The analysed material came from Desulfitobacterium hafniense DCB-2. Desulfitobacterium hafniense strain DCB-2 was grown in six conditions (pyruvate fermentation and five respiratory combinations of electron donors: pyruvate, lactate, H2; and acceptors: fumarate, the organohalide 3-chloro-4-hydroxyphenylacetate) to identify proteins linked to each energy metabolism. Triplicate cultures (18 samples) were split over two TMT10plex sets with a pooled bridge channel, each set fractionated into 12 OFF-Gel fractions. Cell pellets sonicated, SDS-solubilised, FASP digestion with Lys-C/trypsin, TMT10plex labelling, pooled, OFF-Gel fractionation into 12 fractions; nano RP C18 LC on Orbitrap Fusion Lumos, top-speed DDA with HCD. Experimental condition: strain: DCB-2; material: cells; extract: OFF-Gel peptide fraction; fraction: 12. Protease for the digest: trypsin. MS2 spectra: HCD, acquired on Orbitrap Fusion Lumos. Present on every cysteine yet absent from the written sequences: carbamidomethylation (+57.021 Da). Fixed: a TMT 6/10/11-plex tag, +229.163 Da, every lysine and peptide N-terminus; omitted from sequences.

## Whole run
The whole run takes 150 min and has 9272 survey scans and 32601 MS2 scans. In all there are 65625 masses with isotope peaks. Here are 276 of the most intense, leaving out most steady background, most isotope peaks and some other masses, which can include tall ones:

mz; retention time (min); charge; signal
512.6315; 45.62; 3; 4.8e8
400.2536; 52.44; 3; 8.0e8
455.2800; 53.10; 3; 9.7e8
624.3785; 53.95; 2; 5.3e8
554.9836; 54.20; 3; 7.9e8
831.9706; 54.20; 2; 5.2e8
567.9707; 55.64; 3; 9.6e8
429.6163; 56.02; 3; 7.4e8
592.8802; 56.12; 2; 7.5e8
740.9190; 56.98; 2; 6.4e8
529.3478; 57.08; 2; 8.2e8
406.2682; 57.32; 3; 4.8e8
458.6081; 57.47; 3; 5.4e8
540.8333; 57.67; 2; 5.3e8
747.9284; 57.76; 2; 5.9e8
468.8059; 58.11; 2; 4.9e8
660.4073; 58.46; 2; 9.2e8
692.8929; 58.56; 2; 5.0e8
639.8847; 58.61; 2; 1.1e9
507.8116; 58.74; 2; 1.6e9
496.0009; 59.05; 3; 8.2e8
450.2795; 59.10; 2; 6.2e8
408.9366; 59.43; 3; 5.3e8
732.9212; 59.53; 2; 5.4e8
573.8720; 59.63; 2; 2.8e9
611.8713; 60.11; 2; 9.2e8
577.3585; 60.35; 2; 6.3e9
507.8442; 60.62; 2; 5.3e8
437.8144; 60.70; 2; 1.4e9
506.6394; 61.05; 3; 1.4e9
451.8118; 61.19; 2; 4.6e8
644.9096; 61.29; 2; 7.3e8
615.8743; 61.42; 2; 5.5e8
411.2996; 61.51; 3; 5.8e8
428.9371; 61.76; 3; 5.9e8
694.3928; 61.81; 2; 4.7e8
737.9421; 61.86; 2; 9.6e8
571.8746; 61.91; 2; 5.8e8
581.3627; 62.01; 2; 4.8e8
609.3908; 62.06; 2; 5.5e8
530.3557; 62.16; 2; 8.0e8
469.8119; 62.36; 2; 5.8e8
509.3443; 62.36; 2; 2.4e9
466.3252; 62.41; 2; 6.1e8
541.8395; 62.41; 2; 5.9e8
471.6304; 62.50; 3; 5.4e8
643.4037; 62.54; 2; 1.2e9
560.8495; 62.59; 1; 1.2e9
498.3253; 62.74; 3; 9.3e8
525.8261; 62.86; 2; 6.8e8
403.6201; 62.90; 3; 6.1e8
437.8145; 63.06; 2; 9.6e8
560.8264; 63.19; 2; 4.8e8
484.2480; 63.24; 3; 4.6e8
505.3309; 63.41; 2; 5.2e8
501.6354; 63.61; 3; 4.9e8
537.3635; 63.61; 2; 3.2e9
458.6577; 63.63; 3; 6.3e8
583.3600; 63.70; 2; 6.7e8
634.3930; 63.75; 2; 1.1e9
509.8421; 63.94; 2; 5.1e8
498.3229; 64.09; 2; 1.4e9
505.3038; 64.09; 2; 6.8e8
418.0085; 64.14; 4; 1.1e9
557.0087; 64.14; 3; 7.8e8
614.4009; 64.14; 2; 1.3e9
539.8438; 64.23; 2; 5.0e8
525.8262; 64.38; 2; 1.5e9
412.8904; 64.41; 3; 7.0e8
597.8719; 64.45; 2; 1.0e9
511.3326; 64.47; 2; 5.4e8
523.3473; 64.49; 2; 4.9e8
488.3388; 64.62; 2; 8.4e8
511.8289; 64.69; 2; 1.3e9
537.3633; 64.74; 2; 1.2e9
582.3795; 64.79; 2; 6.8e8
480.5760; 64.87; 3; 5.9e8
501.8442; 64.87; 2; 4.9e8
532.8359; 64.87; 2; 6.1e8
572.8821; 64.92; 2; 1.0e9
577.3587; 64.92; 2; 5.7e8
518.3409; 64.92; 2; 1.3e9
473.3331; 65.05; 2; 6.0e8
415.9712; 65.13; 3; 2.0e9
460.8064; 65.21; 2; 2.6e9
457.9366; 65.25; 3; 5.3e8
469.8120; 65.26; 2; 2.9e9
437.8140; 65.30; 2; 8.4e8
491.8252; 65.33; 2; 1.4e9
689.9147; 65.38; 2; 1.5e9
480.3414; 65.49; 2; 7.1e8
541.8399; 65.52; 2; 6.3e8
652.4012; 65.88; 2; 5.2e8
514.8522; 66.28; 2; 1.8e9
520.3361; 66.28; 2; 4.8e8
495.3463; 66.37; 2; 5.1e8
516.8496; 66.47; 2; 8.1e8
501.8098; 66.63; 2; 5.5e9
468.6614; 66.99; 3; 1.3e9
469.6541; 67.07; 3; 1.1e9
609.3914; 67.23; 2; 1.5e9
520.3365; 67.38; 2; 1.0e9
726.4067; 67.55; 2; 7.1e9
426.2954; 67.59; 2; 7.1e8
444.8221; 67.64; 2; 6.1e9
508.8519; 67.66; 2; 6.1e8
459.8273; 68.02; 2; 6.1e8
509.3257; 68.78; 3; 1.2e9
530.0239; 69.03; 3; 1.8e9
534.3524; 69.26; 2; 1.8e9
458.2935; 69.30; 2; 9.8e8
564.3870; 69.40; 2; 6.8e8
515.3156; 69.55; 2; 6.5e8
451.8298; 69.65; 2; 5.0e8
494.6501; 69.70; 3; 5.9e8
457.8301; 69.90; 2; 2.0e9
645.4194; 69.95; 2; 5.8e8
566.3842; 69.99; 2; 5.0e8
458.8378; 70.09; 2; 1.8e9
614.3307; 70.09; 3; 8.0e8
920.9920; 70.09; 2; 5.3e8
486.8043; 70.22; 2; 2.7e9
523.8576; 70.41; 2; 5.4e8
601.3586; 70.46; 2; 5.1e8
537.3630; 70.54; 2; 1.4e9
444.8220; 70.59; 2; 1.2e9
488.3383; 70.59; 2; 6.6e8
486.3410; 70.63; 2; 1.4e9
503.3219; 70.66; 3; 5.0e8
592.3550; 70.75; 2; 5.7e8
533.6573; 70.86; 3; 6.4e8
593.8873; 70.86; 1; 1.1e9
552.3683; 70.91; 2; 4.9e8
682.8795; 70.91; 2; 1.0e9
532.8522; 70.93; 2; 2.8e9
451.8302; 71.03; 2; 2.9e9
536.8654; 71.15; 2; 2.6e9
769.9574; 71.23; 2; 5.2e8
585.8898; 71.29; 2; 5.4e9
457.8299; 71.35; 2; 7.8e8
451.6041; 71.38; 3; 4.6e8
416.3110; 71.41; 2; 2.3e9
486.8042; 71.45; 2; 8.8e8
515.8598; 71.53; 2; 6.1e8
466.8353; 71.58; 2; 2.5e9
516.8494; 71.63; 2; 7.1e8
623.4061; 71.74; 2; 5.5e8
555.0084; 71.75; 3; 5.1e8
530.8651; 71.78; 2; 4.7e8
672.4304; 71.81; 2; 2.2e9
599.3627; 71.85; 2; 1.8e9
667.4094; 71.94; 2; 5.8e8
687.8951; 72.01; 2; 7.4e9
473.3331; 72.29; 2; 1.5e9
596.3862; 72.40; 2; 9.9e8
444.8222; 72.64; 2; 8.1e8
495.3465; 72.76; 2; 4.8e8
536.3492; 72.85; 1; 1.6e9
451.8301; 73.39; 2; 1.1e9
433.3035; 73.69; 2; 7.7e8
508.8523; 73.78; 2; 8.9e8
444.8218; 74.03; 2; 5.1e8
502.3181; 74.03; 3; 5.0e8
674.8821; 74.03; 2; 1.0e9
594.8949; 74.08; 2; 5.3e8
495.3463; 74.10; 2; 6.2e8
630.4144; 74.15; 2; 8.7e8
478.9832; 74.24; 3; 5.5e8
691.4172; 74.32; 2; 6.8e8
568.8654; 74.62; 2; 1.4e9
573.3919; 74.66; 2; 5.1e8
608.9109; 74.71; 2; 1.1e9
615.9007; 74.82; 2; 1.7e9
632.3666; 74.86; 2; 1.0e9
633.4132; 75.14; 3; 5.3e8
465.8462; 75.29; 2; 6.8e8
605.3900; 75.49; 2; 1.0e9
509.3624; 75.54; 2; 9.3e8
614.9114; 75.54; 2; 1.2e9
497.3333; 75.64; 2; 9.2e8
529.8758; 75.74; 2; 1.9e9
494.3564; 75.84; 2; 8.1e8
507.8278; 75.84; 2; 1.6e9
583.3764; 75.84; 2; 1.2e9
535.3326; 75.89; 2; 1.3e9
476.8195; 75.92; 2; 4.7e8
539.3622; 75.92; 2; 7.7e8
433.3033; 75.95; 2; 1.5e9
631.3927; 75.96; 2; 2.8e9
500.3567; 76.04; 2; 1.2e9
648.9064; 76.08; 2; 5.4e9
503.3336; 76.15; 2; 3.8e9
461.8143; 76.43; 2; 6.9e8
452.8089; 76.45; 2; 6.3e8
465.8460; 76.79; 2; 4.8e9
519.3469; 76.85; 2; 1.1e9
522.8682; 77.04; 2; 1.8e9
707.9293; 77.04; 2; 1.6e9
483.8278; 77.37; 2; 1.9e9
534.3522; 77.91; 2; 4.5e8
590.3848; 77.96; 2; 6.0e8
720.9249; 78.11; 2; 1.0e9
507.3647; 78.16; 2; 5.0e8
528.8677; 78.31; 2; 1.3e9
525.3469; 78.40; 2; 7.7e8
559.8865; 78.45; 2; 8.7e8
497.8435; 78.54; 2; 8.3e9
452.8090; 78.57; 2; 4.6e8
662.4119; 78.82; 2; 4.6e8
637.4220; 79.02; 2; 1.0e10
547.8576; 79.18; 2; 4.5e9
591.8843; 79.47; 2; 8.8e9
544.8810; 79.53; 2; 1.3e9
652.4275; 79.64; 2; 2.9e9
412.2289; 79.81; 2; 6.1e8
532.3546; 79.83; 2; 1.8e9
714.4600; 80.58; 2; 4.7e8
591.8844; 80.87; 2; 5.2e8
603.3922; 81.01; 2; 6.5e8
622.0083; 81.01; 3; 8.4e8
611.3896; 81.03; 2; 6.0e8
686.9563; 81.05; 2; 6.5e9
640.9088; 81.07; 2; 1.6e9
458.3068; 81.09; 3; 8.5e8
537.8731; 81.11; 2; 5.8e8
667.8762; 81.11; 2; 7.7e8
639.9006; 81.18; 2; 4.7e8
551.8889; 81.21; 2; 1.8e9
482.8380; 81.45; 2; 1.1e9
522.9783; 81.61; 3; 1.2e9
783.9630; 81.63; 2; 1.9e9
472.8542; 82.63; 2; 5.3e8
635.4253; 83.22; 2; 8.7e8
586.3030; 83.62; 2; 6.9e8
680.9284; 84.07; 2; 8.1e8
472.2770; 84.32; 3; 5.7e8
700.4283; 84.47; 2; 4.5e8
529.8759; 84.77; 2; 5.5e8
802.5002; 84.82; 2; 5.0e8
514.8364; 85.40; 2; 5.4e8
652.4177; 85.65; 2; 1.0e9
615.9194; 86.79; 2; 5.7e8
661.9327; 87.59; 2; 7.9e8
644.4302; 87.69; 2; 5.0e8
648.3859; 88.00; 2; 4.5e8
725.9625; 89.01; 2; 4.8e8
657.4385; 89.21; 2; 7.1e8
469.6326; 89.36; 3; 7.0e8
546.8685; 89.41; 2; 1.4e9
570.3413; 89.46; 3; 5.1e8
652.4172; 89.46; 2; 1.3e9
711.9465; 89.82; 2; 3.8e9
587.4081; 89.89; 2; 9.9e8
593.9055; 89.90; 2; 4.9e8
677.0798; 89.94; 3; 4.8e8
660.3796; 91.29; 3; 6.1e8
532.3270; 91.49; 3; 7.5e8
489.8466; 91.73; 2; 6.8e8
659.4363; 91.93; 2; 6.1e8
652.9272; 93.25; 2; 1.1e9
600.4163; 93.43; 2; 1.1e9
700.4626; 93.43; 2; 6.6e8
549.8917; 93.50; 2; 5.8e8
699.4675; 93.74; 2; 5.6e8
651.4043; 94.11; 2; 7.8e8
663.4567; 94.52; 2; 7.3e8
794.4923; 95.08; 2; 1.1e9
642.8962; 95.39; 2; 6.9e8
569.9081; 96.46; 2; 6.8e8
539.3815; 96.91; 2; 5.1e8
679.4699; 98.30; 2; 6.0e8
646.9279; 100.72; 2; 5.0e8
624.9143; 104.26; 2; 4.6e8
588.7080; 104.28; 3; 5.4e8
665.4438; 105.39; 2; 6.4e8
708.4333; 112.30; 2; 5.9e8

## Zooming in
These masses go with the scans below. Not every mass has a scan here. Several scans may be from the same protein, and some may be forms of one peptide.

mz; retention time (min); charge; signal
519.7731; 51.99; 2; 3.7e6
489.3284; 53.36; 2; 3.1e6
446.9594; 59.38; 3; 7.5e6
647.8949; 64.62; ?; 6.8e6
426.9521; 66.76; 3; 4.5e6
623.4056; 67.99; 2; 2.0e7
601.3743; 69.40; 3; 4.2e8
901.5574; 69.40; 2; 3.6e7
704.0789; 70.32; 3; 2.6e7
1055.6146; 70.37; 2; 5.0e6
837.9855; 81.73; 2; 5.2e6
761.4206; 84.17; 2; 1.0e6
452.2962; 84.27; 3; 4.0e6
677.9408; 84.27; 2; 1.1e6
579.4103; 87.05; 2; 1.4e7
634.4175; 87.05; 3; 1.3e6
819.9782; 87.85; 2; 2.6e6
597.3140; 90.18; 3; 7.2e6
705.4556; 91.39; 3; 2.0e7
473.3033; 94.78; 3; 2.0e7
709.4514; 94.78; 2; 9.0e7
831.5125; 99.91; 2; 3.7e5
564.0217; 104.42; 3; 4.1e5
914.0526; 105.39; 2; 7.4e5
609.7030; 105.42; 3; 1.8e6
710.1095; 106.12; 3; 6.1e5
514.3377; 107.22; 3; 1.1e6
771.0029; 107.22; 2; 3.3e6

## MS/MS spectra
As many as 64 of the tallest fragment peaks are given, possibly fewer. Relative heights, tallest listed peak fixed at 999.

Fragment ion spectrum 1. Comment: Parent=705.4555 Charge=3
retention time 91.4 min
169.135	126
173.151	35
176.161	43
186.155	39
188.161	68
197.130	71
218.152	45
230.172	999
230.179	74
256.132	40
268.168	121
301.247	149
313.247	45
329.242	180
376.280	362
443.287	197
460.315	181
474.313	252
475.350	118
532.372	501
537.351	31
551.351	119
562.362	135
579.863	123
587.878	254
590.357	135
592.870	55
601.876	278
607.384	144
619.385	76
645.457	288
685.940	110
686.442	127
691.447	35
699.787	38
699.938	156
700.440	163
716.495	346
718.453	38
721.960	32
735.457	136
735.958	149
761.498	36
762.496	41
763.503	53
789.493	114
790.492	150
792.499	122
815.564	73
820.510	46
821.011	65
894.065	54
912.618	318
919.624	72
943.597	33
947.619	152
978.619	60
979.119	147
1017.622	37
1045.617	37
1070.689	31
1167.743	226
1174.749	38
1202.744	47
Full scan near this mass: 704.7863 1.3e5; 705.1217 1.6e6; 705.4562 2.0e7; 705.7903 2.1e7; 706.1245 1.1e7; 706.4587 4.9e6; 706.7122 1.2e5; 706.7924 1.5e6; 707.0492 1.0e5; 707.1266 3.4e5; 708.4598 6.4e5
Peptide matches:
  VNFKPGTPVALGVK: 0.99
Peak assignments: {"376.280": "y1", "475.350": "y2", "532.372": "y3", "645.457": "y4", "716.495": "y5", "815.564": "y6", "912.618": "y7", "1070.689": "y9", "1167.743": "y10", "329.242": "b1", "443.287": "b2", "590.357": "b3", "947.619": "b4", "474.313": "b4(2+)", "551.351": "b6(2+)", "1202.744": "b7", "601.876": "b7(2+)", "699.938": "b9(2+)", "735.457": "b10(2+)", "820.510": "b12(2+)", "592.870": "b7-18(2+)", "301.247": "a1", "562.362": "a3", "919.624": "a4", "1174.749": "a7", "699.787": "p-17(3+)", "169.135": "internal-PV-28", "197.130": "internal-PV", "256.132": "internal-PGT", "268.168": "internal-PVA", "619.385": "internal-NFK", "230.172": "intact tag", "700.440": "b9(2+) iso1", "735.958": "b10(2+) iso1", "821.011": "b12(2+) iso1"}

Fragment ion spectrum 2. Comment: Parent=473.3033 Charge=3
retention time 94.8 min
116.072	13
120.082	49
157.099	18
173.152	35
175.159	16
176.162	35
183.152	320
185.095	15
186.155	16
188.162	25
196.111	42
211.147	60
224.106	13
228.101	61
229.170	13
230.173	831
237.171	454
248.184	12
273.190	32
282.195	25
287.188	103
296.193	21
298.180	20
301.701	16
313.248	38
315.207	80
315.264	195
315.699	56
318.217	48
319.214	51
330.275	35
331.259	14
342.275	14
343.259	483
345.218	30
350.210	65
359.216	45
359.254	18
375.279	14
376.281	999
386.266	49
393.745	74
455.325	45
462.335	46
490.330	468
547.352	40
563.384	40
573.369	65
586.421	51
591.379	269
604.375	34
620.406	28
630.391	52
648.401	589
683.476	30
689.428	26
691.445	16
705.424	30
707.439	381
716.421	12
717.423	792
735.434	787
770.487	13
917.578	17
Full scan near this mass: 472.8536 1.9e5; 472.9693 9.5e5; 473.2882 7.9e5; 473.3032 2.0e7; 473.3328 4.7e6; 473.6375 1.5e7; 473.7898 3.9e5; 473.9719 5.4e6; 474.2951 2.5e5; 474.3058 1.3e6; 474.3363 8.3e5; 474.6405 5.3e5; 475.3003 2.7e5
Peptide matches:
  IFTGSPLPK: 0.99
Peak assignments: {"376.281": "y1", "237.171": "y2(2+)", "586.421": "y3", "683.476": "y4", "343.259": "b1", "490.330": "b2", "591.379": "b3", "648.401": "b4", "735.434": "b5", "359.254": "y1-17", "455.325": "y2-18", "573.369": "b3-18", "630.391": "b4-18", "717.423": "b5-18", "315.264": "a1", "462.335": "a2", "563.384": "a3", "620.406": "a4", "707.439": "a5", "157.099": "internal-SP-28", "183.152": "internal-PL-28", "185.095": "internal-SP", "211.147": "internal-PL", "298.180": "internal-SPL", "120.082": "imm F", "230.173": "intact tag"}

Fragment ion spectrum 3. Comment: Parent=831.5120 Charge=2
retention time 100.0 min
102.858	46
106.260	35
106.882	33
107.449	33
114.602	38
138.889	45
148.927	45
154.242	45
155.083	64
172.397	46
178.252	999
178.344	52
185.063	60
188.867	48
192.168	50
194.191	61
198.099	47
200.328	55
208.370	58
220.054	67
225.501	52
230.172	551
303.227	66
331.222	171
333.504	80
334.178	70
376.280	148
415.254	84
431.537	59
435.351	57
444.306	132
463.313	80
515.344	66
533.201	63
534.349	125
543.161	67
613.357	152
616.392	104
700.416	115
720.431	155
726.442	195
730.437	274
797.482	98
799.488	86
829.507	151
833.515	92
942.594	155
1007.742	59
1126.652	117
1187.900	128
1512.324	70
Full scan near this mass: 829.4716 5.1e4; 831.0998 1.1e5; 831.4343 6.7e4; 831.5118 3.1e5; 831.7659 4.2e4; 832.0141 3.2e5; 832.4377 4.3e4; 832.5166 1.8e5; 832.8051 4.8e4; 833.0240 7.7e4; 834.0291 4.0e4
Peptide matches:
  TLATNVLWASK: 0.99
Peak assignments: {"376.280": "y1", "463.313": "y2", "534.349": "y3", "720.431": "y4", "833.515": "y5", "331.222": "b1", "444.306": "b2", "515.344": "b3", "616.392": "b4", "730.437": "b5", "829.507": "b6", "942.594": "b7", "303.227": "a1", "230.172": "intact tag"}

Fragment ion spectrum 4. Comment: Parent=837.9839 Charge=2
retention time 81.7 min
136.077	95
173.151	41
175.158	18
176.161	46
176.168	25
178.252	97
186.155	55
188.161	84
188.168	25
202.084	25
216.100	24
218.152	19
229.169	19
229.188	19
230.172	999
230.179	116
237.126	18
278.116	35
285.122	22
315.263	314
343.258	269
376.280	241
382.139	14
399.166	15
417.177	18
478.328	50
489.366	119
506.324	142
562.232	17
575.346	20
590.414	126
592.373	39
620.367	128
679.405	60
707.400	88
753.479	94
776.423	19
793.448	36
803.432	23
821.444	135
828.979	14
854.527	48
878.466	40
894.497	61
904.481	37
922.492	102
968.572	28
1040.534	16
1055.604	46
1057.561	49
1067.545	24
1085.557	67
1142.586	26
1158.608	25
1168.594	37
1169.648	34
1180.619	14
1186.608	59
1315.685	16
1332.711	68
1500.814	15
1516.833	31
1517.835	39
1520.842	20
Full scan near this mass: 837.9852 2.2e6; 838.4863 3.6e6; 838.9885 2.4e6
Peptide matches:
  IYNSNTYTLK: 0.99
Peak assignments: {"376.280": "y1", "489.366": "y2", "590.414": "y3", "753.479": "y4", "854.527": "y5", "968.572": "y6", "1055.604": "y7", "1169.648": "y8", "1332.711": "y9", "343.258": "b1", "506.324": "b2", "620.367": "b3", "707.400": "b4", "821.444": "b5", "922.492": "b6", "1085.557": "b7", "1186.608": "b8", "1315.685": "y9-17", "803.432": "b5-18", "904.481": "b6-18", "1067.545": "b7-18", "1168.594": "b8-18", "315.263": "a1", "478.328": "a2", "592.373": "a3", "679.405": "a4", "793.448": "a5", "894.497": "a6", "1057.561": "a7", "1158.608": "a8", "828.979": "p-18(2+)", "202.084": "internal-NS", "216.100": "internal-NT", "278.116": "internal-YN", "417.177": "internal-NSNT", "136.077": "imm Y", "230.172": "intact tag"}

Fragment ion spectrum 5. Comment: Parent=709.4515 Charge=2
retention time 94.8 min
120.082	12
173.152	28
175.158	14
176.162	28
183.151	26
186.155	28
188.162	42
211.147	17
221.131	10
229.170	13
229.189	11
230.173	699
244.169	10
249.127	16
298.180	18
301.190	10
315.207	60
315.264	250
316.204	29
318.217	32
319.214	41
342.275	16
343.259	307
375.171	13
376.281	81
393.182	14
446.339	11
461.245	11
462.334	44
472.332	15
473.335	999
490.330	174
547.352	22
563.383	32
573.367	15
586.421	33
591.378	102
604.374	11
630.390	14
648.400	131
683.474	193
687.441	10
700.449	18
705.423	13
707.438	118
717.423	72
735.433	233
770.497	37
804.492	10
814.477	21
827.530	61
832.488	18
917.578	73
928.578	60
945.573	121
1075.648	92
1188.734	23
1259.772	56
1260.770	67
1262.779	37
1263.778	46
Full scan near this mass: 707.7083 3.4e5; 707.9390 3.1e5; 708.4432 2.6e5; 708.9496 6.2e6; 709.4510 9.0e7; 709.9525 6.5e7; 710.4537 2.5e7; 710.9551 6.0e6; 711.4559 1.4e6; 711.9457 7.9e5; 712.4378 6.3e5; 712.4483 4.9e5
The same neutral mass as scan 2, at another charge and at about the same time. Shared peaks include that scan's b1, b2, b3, b4, b5, y1, y3 and y4.
Peptide matches:
  IFTGSPLPK: 0.99
Peak assignments: {"376.281": "y1", "473.335": "y2", "586.421": "y3", "683.474": "y4", "827.530": "y6", "928.578": "y7", "1075.648": "y8", "343.259": "b1", "490.330": "b2", "591.378": "b3", "648.400": "b4", "735.433": "b5", "832.488": "b6", "945.573": "b7", "573.367": "b3-18", "630.390": "b4-18", "717.423": "b5-18", "814.477": "b6-18", "315.264": "a1", "462.334": "a2", "563.383": "a3", "707.438": "a5", "804.492": "a6", "917.578": "a7", "700.449": "p-18(2+)", "183.151": "internal-PL-28", "211.147": "internal-PL", "221.131": "internal-FT-28", "249.127": "internal-FT", "298.180": "internal-SPL", "393.182": "internal-FTGS", "120.082": "imm F", "230.173": "intact tag"}

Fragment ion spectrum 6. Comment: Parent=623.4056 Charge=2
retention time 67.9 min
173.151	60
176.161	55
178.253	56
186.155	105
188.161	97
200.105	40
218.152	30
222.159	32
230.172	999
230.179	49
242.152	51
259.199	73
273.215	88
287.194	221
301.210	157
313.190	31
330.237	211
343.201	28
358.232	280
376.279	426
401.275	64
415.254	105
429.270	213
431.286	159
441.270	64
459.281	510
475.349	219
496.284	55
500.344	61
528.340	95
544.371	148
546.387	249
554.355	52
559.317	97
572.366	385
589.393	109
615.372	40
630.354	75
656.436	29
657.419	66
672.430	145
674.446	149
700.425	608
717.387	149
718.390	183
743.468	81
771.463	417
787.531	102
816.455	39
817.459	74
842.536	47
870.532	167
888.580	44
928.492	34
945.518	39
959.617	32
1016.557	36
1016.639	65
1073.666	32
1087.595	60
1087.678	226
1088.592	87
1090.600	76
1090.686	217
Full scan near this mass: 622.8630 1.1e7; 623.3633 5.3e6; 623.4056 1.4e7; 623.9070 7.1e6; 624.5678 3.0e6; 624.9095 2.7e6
Peptide matches:
  GATLQAVK: 0.99
Peak assignments: {"376.279": "y1", "475.349": "y2", "546.387": "y3", "674.446": "y4", "787.531": "y5", "888.580": "y6", "959.617": "y7", "287.194": "b1", "358.232": "b2", "459.281": "b3", "572.366": "b4", "700.425": "b5", "771.463": "b6", "870.532": "b7", "656.436": "y4-18", "657.419": "y4-17", "441.270": "b3-18", "554.355": "b4-18", "259.199": "a1", "330.237": "a2", "431.286": "a3", "544.371": "a4", "672.430": "a5", "743.468": "a6", "842.536": "a7", "200.105": "internal-QA", "242.152": "internal-LQ", "313.190": "internal-LQA", "343.201": "internal-TLQ", "230.172": "intact tag"}

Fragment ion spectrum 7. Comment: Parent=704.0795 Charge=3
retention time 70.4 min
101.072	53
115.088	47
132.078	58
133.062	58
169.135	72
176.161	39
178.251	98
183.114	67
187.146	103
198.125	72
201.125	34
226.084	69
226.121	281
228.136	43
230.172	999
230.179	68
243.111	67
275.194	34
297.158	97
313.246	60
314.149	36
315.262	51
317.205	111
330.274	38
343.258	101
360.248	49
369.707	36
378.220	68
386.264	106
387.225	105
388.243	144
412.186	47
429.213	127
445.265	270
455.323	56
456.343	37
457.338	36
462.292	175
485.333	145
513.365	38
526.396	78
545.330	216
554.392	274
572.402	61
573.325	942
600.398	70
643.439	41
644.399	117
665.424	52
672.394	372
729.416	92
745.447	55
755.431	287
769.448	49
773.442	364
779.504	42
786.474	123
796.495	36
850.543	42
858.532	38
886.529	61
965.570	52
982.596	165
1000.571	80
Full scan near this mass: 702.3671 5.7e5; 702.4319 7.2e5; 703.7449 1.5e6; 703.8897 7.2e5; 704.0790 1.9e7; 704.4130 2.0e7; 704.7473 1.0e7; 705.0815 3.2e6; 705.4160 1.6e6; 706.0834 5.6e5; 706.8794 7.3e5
Peptide matches:
  SAGQVTINQPVKPQAN: 0.99
Peak assignments: {"133.062": "y1", "429.213": "y4", "786.474": "y5", "982.596": "y7", "769.448": "y12(2+)", "317.205": "b1", "388.243": "b2", "445.265": "b3", "573.325": "b4", "672.394": "b5", "773.442": "b6", "886.529": "b7", "1000.571": "b8", "314.149": "y3-18", "412.186": "y4-17", "965.570": "y7-17", "755.431": "b6-18", "360.248": "a2", "545.330": "a4", "644.399": "a5", "745.447": "a6", "858.532": "a7", "183.114": "internal-VT-18", "198.125": "internal-QP-28", "201.125": "internal-VT", "226.121": "internal-QP", "228.136": "internal-QV", "243.111": "internal-NQ", "297.158": "internal-PQA", "455.323": "internal-KP", "457.338": "internal-VK", "554.392": "internal-PVK", "779.504": "internal-PVKPQ", "850.543": "internal-PVKPQA", "101.072": "imm Q", "230.172": "intact tag"}

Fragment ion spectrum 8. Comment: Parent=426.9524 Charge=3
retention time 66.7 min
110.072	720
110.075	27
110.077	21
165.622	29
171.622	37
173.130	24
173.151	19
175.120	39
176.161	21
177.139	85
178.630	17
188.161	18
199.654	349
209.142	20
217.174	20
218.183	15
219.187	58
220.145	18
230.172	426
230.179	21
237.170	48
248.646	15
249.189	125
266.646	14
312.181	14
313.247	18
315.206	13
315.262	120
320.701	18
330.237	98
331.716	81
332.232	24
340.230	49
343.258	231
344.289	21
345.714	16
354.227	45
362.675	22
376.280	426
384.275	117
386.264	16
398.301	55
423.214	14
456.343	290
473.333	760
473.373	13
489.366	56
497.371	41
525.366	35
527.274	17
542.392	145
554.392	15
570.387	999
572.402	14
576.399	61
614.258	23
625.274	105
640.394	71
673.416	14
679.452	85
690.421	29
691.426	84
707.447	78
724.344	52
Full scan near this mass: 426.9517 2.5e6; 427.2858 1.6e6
Peptide matches:
  IINHVPK: 0.85
Peak assignments: {"376.280": "y1", "473.333": "y2", "237.170": "y2(2+)", "572.402": "y3", "343.258": "b1", "456.343": "b2", "570.387": "b3", "707.447": "b4", "354.227": "b4(2+)", "554.392": "y3-18", "690.421": "b4-17", "345.714": "b4-17(2+)", "315.262": "a1", "542.392": "a3", "679.452": "a4", "110.072": "imm H", "230.172": "intact tag"}

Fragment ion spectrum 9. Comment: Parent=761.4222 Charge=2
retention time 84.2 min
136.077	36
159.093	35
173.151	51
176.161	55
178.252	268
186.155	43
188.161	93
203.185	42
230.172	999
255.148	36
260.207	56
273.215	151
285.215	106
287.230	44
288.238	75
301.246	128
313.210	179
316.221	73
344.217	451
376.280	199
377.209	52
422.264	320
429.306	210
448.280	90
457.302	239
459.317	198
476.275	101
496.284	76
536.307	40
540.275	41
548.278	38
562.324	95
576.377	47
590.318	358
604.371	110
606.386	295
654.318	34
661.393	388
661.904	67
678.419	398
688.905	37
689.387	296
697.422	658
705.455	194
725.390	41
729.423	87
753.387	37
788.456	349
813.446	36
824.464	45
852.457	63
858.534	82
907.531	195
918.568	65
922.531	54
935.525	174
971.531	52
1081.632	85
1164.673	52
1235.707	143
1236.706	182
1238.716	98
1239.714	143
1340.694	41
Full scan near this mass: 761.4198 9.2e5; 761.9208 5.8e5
Peptide matches:
  M[Oxidation]YNVVFM[Oxidation]K: 0.70
Peak assignments: {"376.280": "y1", "377.209": "b1", "540.275": "b2", "654.318": "b3", "753.387": "b4", "852.457": "b5", "459.317": "y2-64", "606.386": "y3-64", "705.455": "y4-64", "918.568": "y6-64", "1081.632": "y7-64", "476.275": "b2-64", "590.318": "b3-64", "689.387": "b4-64", "788.456": "b5-64", "935.525": "b6-64", "725.390": "a4", "824.464": "a5", "729.423": "p-64(2+)", "136.077": "imm Y", "230.172": "intact tag"}

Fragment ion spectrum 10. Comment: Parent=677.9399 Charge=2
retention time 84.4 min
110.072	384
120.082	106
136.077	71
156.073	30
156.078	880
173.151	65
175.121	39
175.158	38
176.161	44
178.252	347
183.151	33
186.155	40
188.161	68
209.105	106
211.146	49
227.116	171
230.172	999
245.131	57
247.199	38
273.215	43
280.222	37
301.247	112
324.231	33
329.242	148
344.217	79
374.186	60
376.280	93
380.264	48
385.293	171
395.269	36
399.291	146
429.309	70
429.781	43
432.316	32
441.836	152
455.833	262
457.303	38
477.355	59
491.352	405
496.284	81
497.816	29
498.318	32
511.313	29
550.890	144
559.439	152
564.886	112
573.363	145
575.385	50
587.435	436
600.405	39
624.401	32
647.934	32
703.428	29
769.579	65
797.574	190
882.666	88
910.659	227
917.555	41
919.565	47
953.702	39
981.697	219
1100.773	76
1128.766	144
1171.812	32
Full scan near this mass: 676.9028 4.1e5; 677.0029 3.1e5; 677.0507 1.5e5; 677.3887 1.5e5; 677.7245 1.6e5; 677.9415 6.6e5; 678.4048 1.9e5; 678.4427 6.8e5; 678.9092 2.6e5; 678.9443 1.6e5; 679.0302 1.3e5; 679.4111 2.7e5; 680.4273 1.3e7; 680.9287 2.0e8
Peptide matches:
  KPLLAFAH: 0.99
Peak assignments: {"156.078": "y1", "227.116": "y2", "374.186": "y3", "587.435": "b1", "797.574": "b3", "910.659": "b4", "455.833": "b4(2+)", "981.697": "b5", "491.352": "b5(2+)", "1128.766": "b6", "564.886": "b6(2+)", "600.405": "b7(2+)", "209.105": "y2-18", "559.439": "a1", "769.579": "a3", "882.666": "a4", "953.702": "a5", "1100.773": "a6", "183.151": "internal-PL-28", "211.146": "internal-PL", "324.231": "internal-PLL", "395.269": "internal-PLLA", "110.072": "imm H", "120.082": "imm F", "230.172": "intact tag"}

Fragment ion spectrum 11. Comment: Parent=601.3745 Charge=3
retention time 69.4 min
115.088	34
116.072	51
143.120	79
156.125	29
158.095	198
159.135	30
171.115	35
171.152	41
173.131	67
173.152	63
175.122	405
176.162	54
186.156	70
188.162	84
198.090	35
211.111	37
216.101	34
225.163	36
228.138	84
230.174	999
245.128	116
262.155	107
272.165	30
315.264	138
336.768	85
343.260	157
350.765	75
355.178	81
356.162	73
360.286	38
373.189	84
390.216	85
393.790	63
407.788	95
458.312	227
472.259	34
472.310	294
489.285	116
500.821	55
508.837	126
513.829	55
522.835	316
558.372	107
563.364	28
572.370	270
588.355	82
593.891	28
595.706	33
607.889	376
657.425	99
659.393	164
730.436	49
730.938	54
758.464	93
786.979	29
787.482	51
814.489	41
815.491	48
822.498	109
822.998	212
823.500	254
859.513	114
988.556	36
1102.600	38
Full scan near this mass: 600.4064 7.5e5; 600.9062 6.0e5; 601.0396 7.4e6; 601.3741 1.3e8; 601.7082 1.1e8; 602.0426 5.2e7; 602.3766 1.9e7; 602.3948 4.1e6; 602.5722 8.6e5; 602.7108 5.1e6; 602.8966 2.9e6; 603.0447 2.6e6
Peptide matches:
  LKNETVAVVQSR: 0.99
Peak assignments: {"175.122": "y1", "262.155": "y2", "390.216": "y3", "489.285": "y4", "588.355": "y5", "659.393": "y6", "758.464": "y7", "859.513": "y8", "988.556": "y9", "1102.600": "y10", "730.436": "y11(2+)", "343.260": "b1", "350.765": "b2(2+)", "407.788": "b3(2+)", "472.310": "b4(2+)", "522.835": "b5(2+)", "572.370": "b6(2+)", "607.889": "b7(2+)", "657.425": "b8(2+)", "158.095": "y1-17", "245.128": "y2-17", "373.189": "y3-17", "472.259": "y4-17", "513.829": "b5-18(2+)", "563.364": "b6-18(2+)", "315.264": "a1", "595.706": "p-17(3+)", "143.120": "internal-VA-28", "171.115": "internal-VA", "198.090": "internal-QS-18", "216.101": "internal-QS", "228.138": "internal-VQ", "272.165": "internal-TVA", "230.174": "intact tag", "730.938": "y11(2+) iso1"}

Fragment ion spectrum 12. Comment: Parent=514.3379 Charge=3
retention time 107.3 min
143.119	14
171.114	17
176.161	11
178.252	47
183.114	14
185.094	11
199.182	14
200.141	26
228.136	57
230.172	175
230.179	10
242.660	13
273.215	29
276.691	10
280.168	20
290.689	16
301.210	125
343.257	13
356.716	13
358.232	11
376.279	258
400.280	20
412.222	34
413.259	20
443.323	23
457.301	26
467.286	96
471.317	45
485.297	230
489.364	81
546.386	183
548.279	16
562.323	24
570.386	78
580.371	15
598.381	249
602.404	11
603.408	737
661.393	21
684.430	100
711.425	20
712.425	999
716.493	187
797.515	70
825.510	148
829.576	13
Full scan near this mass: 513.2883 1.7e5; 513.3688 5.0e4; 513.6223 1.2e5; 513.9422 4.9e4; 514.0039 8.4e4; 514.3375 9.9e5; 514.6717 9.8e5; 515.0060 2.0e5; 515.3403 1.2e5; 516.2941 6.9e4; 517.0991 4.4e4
Peptide matches:
  APSLNILGGLK: 0.99
Peak assignments: {"376.279": "y1", "489.364": "y2", "546.386": "y3", "603.408": "y4", "716.493": "y5", "829.576": "y6", "301.210": "b1", "485.297": "b3", "598.381": "b4", "712.425": "b5", "825.510": "b6", "467.286": "b3-18", "580.371": "b4-18", "273.215": "a1", "457.301": "a3", "570.386": "a4", "684.430": "a5", "797.515": "a6", "143.119": "internal-LG-28", "171.114": "internal-LG", "185.094": "internal-PS", "200.141": "internal-LN-28", "228.136": "internal-LN", "412.222": "internal-PSLN", "230.172": "intact tag"}

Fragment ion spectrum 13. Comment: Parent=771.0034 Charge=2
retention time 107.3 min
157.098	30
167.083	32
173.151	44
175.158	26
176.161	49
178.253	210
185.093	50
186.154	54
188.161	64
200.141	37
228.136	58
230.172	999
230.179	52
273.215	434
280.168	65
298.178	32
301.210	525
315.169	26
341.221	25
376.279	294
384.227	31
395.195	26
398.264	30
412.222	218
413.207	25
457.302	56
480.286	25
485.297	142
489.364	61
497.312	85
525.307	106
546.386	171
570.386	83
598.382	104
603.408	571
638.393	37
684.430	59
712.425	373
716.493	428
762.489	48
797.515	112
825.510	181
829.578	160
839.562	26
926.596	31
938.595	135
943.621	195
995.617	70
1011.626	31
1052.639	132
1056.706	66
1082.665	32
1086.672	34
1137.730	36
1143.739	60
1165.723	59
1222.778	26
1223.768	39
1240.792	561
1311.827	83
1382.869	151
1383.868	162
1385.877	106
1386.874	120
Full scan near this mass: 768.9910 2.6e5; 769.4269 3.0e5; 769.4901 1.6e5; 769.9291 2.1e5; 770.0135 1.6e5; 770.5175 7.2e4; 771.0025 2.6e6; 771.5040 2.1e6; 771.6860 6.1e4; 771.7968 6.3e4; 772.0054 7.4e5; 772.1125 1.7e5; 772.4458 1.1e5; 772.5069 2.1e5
Same neutral mass as scan 12, in a different charge state and at about the same time. Shared peaks include scan 12's b5, b6, y1, y2, y3, y4, y5 and y6.
Peptide matches:
  APSLNILGGLK: 0.99
Peak assignments: {"376.279": "y1", "489.364": "y2", "546.386": "y3", "603.408": "y4", "716.493": "y5", "829.578": "y6", "943.621": "y7", "1056.706": "y8", "1143.739": "y9", "1240.792": "y10", "301.210": "b1", "398.264": "b2", "485.297": "b3", "598.382": "b4", "712.425": "b5", "825.510": "b6", "938.595": "b7", "995.617": "b8", "1052.639": "b9", "1165.723": "b10", "926.596": "y7-17", "1222.778": "y10-18", "1223.768": "y10-17", "273.215": "a1", "457.302": "a3", "570.386": "a4", "684.430": "a5", "797.515": "a6", "1137.730": "a10", "762.489": "p-17(2+)", "157.098": "internal-PS-28", "167.083": "internal-PS-18", "185.093": "internal-PS", "200.141": "internal-LN-28", "228.136": "internal-LN", "280.168": "internal-PSL-18", "298.178": "internal-PSL", "315.169": "internal-SLN", "341.221": "internal-LNI", "412.222": "internal-PSLN", "525.307": "internal-PSLNI", "638.393": "internal-PSLNIL", "230.172": "intact tag"}

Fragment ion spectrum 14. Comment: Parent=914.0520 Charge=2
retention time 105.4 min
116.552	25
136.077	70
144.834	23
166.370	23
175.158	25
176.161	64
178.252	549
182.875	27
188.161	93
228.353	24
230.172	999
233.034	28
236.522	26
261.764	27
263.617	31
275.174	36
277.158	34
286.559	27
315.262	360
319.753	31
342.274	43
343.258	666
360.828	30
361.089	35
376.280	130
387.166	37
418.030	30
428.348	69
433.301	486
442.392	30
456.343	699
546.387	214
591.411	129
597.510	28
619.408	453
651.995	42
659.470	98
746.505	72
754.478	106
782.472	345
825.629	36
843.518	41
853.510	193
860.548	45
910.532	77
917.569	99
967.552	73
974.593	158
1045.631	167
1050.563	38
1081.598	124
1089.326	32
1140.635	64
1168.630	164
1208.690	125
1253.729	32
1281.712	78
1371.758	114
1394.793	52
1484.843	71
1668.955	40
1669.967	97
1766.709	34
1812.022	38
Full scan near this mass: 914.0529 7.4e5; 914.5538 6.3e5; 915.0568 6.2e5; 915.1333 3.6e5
Peptide matches:
  LLYYAGGNSLIGK: 0.99
Peak assignments: {"376.280": "y1", "433.301": "y2", "546.387": "y3", "659.470": "y4", "746.505": "y5", "860.548": "y6", "917.569": "y7", "974.593": "y8", "1045.631": "y9", "1208.690": "y10", "1371.758": "y11", "1484.843": "y12", "343.258": "b1", "456.343": "b2", "619.408": "b3", "782.472": "b4", "853.510": "b5", "910.532": "b6", "967.552": "b7", "1081.598": "b8", "1168.630": "b9", "1281.712": "b10", "1394.793": "b11", "843.518": "y6-17", "315.262": "a1", "428.348": "a2", "591.411": "a3", "754.478": "a4", "1140.635": "a9", "277.158": "internal-LY", "136.077": "imm Y", "230.172": "intact tag"}

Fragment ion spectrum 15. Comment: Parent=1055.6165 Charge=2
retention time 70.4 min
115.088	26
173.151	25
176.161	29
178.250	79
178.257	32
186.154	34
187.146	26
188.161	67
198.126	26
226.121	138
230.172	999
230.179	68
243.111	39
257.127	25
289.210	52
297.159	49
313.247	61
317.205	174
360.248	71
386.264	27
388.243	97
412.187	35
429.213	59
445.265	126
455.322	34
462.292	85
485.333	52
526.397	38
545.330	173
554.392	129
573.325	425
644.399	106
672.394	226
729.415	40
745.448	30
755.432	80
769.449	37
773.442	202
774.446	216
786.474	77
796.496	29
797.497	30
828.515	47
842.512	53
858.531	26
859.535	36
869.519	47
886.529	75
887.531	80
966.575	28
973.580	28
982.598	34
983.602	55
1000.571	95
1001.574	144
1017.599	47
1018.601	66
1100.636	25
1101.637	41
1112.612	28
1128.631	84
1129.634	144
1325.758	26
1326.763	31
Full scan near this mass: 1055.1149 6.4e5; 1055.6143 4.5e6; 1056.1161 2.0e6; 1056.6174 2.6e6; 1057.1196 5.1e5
Same neutral mass as scan 7, in a different charge state and at about the same time. Shared peaks include scan 7's b5, b6, b7, b8, y4, y5, y7 and y12(2+).
Peptide matches:
  SAGQVTINQPVKPQAN: 0.99
Peak assignments: {"429.213": "y4", "786.474": "y5", "982.598": "y7", "769.449": "y12(2+)", "317.205": "b1", "388.243": "b2", "445.265": "b3", "573.325": "b4", "672.394": "b5", "773.442": "b6", "886.529": "b7", "1000.571": "b8", "1128.631": "b9", "412.187": "y4-17", "755.432": "b6-18", "289.210": "a1", "360.248": "a2", "545.330": "a4", "644.399": "a5", "745.448": "a6", "858.531": "a7", "1100.636": "a9", "257.127": "internal-AGQ", "297.159": "internal-PQA", "554.392": "internal-PVK", "230.172": "intact tag", "887.531": "b7 iso1"}

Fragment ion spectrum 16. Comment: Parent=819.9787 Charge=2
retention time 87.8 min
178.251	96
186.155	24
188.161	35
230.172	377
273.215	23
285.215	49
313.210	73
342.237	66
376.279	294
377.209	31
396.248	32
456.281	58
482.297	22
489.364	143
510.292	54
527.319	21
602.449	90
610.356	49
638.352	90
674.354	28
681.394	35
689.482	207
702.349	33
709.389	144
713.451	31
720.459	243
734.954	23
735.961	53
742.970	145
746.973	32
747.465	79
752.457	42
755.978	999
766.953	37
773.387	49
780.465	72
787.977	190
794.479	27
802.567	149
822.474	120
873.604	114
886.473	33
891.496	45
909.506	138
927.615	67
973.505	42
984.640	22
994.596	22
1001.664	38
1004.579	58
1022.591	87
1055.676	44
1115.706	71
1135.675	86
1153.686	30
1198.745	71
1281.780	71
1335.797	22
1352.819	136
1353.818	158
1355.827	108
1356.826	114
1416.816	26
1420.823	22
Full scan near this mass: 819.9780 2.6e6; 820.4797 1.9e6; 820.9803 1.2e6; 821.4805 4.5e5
Peptide matches:
  M[Oxidation]M[Oxidation]NQALSLLK: 0.99
Peak assignments: {"376.279": "y1", "489.364": "y2", "602.449": "y3", "689.482": "y4", "802.567": "y5", "873.604": "y6", "1001.664": "y7", "1115.706": "y8", "377.209": "b1", "984.640": "y7-17", "1198.745": "y9-64", "702.349": "b4-64", "773.387": "b5-64", "886.473": "b6-64", "973.505": "b7-64", "787.977": "p-64(2+)", "230.172": "intact tag"}

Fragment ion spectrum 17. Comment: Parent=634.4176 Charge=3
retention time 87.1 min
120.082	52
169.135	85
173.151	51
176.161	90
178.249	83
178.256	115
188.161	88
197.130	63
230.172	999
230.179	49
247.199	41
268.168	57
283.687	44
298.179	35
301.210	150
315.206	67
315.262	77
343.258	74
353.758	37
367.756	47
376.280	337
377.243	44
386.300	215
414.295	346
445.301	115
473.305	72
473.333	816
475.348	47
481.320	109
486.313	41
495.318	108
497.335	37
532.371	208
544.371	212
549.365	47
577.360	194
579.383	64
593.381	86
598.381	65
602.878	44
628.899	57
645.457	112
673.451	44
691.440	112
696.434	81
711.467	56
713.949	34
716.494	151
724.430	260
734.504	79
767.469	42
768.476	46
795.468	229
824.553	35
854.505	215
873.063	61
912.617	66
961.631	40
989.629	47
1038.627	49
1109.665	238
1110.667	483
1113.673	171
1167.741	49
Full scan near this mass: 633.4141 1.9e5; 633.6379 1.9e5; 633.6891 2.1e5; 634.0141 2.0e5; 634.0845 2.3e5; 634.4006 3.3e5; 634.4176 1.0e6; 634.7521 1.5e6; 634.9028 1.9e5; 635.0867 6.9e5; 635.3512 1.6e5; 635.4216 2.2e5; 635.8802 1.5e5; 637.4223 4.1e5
Against scan 1, this peptide measures about 213.11 Da lighter. The peaks in common include that scan's y1, y2, y3, y4, y5, y7 and y10. Moved by the same mass, divided by the ion's charge: that scan's b3 to 377.243 (b1 here), b4 to 734.504 (b2 here), b4(2+) to 367.756 (b2(2+) here), b7 to 989.629 (b5 here), b7(2+) to 495.318 (b5(2+) here).
Peptide matches:
  FKPGTPVALGVK: 0.99
Peak assignments: {"376.280": "y1", "475.348": "y2", "532.371": "y3", "645.457": "y4", "716.494": "y5", "912.617": "y7", "1167.741": "y10", "377.243": "b1", "734.504": "b2", "367.756": "b2(2+)", "989.629": "b5", "495.318": "b5(2+)", "593.381": "b7(2+)", "628.899": "b8(2+)", "713.949": "b10(2+)", "486.313": "b5-18(2+)", "961.631": "a5", "120.082": "imm F", "230.172": "intact tag"}

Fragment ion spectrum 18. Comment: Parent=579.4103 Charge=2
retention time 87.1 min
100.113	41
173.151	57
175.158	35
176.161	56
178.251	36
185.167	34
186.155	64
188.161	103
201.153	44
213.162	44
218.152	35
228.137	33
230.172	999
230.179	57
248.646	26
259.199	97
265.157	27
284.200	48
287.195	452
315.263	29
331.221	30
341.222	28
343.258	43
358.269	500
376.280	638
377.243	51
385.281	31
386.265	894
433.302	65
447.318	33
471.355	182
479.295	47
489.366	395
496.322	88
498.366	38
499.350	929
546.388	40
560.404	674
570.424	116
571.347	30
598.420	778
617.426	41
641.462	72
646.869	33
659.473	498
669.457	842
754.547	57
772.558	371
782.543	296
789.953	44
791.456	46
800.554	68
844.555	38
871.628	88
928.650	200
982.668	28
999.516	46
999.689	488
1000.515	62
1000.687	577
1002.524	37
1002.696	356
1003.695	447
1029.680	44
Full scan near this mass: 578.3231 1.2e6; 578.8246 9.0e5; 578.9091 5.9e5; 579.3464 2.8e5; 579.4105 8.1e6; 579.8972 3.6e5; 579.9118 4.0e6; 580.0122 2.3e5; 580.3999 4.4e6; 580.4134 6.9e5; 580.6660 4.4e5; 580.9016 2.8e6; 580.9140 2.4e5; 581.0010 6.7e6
Peptide matches:
  GVIVAIK: 0.99
Peak assignments: {"376.280": "y1", "489.366": "y2", "560.404": "y3", "659.473": "y4", "772.558": "y5", "871.628": "y6", "287.195": "b1", "386.265": "b2", "499.350": "b3", "598.420": "b4", "669.457": "b5", "782.543": "b6", "641.462": "y4-18", "259.199": "a1", "358.269": "a2", "471.355": "a3", "570.424": "a4", "754.547": "a6", "185.167": "internal-VI-28", "213.162": "internal-VI", "284.200": "internal-IVA", "230.172": "intact tag"}

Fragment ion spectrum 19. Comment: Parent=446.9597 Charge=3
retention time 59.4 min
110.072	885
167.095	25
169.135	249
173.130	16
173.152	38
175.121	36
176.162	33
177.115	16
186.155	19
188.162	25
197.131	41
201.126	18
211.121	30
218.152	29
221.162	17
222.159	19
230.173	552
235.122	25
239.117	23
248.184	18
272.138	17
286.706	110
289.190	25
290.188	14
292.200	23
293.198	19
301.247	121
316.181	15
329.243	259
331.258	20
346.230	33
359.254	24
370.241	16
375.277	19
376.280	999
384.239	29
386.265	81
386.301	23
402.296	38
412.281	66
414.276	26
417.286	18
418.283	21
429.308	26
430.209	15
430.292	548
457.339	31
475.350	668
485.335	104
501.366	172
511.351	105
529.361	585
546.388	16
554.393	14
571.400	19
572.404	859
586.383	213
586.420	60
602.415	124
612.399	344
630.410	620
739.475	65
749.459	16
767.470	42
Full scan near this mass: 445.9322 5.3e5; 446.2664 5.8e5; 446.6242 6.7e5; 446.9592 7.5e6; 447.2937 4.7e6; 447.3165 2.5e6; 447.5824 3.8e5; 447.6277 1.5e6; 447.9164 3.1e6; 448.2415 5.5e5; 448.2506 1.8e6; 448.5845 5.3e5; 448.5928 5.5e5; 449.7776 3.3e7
Peptide matches:
  VTVTHPVK: 0.99
Peak assignments: {"376.280": "y1", "475.350": "y2", "572.404": "y3", "286.706": "y3(2+)", "329.243": "b1", "430.292": "b2", "529.361": "b3", "630.410": "b4", "767.470": "b5", "384.239": "b5(2+)", "359.254": "y1-17", "457.339": "y2-18", "554.393": "y3-18", "412.281": "b2-18", "511.351": "b3-18", "612.399": "b4-18", "749.459": "b5-18", "301.247": "a1", "402.296": "a2", "501.366": "a3", "602.415": "a4", "739.475": "a5", "169.135": "internal-PV-28", "173.130": "internal-TV-28", "197.131": "internal-PV", "201.126": "internal-TV", "211.121": "internal-TH-28", "235.122": "internal-HP", "239.117": "internal-TH", "110.072": "imm H", "230.173": "intact tag"}

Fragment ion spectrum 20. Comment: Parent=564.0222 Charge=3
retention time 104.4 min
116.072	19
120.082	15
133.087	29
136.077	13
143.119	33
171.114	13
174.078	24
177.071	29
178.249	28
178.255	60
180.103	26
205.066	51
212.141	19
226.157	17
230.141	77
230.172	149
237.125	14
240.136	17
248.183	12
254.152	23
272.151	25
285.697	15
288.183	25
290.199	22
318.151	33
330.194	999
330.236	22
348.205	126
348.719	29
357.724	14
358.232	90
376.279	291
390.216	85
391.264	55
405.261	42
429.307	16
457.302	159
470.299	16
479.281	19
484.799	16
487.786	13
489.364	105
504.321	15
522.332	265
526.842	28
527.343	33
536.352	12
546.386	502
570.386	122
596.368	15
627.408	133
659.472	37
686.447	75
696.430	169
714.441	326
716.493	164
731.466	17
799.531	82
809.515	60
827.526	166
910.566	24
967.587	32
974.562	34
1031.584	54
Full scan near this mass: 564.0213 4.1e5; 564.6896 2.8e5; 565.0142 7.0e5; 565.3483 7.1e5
Peptide matches:
  QVLGSLM[Oxidation]GLGLK: 0.99
Peak assignments: {"376.279": "y1", "489.364": "y2", "546.386": "y3", "659.472": "y4", "330.236": "y4(2+)", "716.493": "y5", "358.232": "b1", "457.302": "b2", "570.386": "b3", "627.408": "b4", "714.441": "b5", "827.526": "b6", "974.562": "b7", "1031.584": "b8", "696.430": "b5-18", "809.515": "b6-18", "910.566": "b7-64", "967.587": "b8-64", "429.307": "a2", "686.447": "a5", "799.531": "a6", "143.119": "internal-LG-28", "171.114": "internal-LG", "177.071": "internal-M[Oxidation]G-28", "205.066": "internal-M[Oxidation]G", "318.151": "internal-LM[Oxidation]G", "230.172": "intact tag"}

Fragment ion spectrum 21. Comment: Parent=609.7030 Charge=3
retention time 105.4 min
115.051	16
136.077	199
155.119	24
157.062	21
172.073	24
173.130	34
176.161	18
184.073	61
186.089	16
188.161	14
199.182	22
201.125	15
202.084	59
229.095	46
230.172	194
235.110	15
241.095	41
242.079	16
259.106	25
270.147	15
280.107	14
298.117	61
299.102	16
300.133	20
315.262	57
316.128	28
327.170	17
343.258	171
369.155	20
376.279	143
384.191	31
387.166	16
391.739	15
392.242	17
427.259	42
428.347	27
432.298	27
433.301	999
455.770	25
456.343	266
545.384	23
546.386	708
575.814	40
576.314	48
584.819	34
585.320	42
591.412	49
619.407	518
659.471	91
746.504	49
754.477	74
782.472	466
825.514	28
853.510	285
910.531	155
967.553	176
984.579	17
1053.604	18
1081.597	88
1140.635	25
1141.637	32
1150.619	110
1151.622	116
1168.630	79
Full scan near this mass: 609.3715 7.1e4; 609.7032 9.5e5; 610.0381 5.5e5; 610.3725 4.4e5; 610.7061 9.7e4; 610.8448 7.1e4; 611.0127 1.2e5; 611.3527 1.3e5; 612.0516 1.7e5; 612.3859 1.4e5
Same neutral mass as scan 14, in a different charge state and at about the same time. Shared peaks include scan 14's b7, b8, b9, y1, y2, y3, y4 and y5.
Peptide matches:
  LLYYAGGNSLIGK: 0.99
Peak assignments: {"376.279": "y1", "433.301": "y2", "546.386": "y3", "659.471": "y4", "746.504": "y5", "343.258": "b1", "456.343": "b2", "619.407": "b3", "782.472": "b4", "853.510": "b5", "910.531": "b6", "967.553": "b7", "1081.597": "b8", "1168.630": "b9", "1150.619": "b9-18", "315.262": "a1", "428.347": "a2", "591.412": "a3", "754.477": "a4", "825.514": "a5", "1053.604": "a8", "1140.635": "a9", "115.051": "internal-GG", "172.073": "internal-GN", "173.130": "internal-SL-28", "184.073": "internal-NS-18", "186.089": "internal-AGG", "201.125": "internal-SL", "202.084": "internal-NS", "229.095": "internal-GGN", "235.110": "internal-YA", "241.095": "internal-GNS-18", "259.106": "internal-GNS", "300.133": "internal-AGGN", "316.128": "internal-GGNS", "136.077": "imm Y", "230.172": "intact tag", "1141.637": "a9 iso1", "1151.622": "b9-18 iso1"}

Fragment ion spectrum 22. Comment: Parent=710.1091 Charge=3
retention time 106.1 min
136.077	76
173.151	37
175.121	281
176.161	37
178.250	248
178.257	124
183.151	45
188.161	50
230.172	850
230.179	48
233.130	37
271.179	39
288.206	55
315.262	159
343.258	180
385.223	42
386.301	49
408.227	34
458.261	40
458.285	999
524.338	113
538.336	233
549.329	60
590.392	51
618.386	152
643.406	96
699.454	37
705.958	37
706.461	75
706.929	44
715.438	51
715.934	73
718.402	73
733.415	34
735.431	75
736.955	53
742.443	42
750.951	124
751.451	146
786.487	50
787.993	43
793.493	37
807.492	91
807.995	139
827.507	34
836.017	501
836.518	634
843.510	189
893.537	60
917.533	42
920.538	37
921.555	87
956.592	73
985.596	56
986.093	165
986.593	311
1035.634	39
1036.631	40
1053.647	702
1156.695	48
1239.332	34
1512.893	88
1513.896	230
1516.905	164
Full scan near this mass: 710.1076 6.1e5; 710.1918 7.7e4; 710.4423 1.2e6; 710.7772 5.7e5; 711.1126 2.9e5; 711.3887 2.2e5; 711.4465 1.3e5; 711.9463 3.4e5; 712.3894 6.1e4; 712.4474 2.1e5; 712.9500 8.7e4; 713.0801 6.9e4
Peptide matches:
  IDPYKPLGSALLNIR: 0.99
Peak assignments: {"175.121": "y1", "288.206": "y2", "699.454": "y6", "786.487": "y7", "843.510": "y8", "956.592": "y9", "1053.647": "y10", "705.958": "y11(2+)", "836.017": "y13(2+)", "893.537": "y14(2+)", "343.258": "b1", "458.285": "b2", "718.402": "b4", "538.336": "b5(2+)", "643.406": "b7(2+)", "715.438": "b9(2+)", "750.951": "b10(2+)", "807.492": "b11(2+)", "271.179": "y2-17", "385.223": "y3-17", "1035.634": "y10-18", "1036.631": "y10-17", "827.507": "y13-17(2+)", "742.443": "b10-17(2+)", "315.262": "a1", "618.386": "internal-PYK", "733.415": "internal-DPYK", "136.077": "imm Y", "230.172": "intact tag", "715.934": "b9(2+) iso1", "751.451": "b10(2+) iso1", "807.995": "b11(2+) iso1", "836.518": "y13(2+) iso1"}

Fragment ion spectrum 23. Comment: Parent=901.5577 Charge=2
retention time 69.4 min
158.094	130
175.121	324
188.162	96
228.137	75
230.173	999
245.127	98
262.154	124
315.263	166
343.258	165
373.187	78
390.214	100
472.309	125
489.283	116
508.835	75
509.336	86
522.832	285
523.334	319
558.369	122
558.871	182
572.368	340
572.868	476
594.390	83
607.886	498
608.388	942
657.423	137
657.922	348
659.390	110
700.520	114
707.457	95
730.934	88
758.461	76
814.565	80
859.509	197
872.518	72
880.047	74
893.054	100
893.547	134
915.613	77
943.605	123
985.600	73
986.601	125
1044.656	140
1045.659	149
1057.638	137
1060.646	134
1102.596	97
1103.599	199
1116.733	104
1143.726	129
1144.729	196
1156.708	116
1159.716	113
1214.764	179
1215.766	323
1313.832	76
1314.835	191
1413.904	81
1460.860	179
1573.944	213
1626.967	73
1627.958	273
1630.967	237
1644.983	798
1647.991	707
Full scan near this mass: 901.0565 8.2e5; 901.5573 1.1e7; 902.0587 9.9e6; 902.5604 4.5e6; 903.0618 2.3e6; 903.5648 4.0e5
Same neutral mass as scan 11, in a different charge state and at about the same time. Shared peaks include scan 11's y1, y2, y3, y4, y6, y7, y8 and y10.
Peptide matches:
  LKNETVAVVQSR: 0.99
Peak assignments: {"175.121": "y1", "262.154": "y2", "390.214": "y3", "489.283": "y4", "659.390": "y6", "758.461": "y7", "859.509": "y8", "1102.596": "y10", "343.258": "b1", "700.520": "b2", "814.565": "b3", "943.605": "b4", "1044.656": "b5", "1143.726": "b6", "572.368": "b6(2+)", "1214.764": "b7", "607.886": "b7(2+)", "1313.832": "b8", "657.423": "b8(2+)", "158.094": "y1-17", "245.127": "y2-17", "373.187": "y3-17", "315.263": "a1", "915.613": "a4", "230.173": "intact tag", "572.868": "b6(2+) iso1", "1045.659": "b5 iso1"}

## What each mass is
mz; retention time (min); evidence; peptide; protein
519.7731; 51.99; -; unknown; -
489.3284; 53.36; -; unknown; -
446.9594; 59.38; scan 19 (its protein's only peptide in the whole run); VTVTHPVK; YcfA family protein (B8FNX9) (rests on one peptide)
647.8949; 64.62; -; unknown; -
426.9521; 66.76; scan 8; IINHVPK; Pyruvate formate-lyase (B8G188)
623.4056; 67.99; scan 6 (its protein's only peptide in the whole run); GATLQAVK; EcsC family protein (B8FV54) (rests on one peptide)
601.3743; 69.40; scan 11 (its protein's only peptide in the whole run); LKNETVAVVQSR; Formiminotransferase-cyclodeaminase (B8FQ52) (rests on one peptide)
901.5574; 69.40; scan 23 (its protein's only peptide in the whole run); LKNETVAVVQSR; Formiminotransferase-cyclodeaminase (B8FQ52) (rests on one peptide)
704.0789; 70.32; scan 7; SAGQVTINQPVKPQAN; Molybdopterin molybdenumtransferase (B8FTL5)
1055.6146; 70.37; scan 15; SAGQVTINQPVKPQAN; Molybdopterin molybdenumtransferase (B8FTL5)
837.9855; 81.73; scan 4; IYNSNTYTLK; Molybdopterin molybdenumtransferase (B8FTL5)
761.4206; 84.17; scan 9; M[Oxidation]YNVVFM[Oxidation]K (uncertain); Pyruvate formate-lyase (B8G188), if the peptide is right
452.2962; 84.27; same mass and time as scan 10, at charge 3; KPLLAFAH; ATP-dependent DNA helicase (B8FP41)
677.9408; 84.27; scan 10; KPLLAFAH; ATP-dependent DNA helicase (B8FP41)
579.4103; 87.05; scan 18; GVIVAIK; ATP-dependent DNA helicase (B8FP41)
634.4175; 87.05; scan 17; FKPGTPVALGVK; Molybdopterin molybdenumtransferase (B8FTL5)
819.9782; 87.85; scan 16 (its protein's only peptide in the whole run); M[Oxidation]M[Oxidation]NQALSLLK; DNA helicase RecQ (B8FYM8) (rests on one peptide)
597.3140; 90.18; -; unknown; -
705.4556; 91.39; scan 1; VNFKPGTPVALGVK; Molybdopterin molybdenumtransferase (B8FTL5)
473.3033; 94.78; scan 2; IFTGSPLPK; Molybdopterin molybdenumtransferase (B8FTL5)
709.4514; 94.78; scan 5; IFTGSPLPK; Molybdopterin molybdenumtransferase (B8FTL5)
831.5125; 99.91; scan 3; TLATNVLWASK; Pyruvate formate-lyase (B8G188)
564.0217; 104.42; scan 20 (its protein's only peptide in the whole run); QVLGSLM[Oxidation]GLGLK; RNA-binding S4 domain protein (B8FT38) (rests on one peptide)
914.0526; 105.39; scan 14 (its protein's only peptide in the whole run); LLYYAGGNSLIGK; Cyclic nucleotide-binding protein (B8FW11) (rests on one peptide)
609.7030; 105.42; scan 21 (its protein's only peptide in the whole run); LLYYAGGNSLIGK; Cyclic nucleotide-binding protein (B8FW11) (rests on one peptide)
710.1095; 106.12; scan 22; IDPYKPLGSALLNIR; Pyruvate formate-lyase (B8G188)
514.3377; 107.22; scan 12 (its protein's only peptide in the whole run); APSLNILGGLK; Peptidase M28 (B8FTW6) (rests on one peptide)
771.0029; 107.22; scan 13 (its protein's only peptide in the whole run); APSLNILGGLK; Peptidase M28 (B8FTW6) (rests on one peptide)

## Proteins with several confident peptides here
- Scans 1, 2, 4, 5, 7, 15 and 17: 5 peptides of Molybdopterin molybdenumtransferase (Dhaf_4098, B8FTL5). These scans cover residues 95-103, 117-132, 198-207 and 273-286 of its 404 residues.
- Scans 3, 8 and 22: 3 peptides of Pyruvate formate-lyase (Dhaf_1246, B8G188). These scans cover residues 603-609, 649-659 and 699-713 of its 796 residues. Scan 9 may belong here too.
- Scans 10 and 18: 2 peptides of ATP-dependent DNA helicase (Dhaf_1514, B8FP41). These scans cover residues 455-462 and 720-726 of its 755 residues.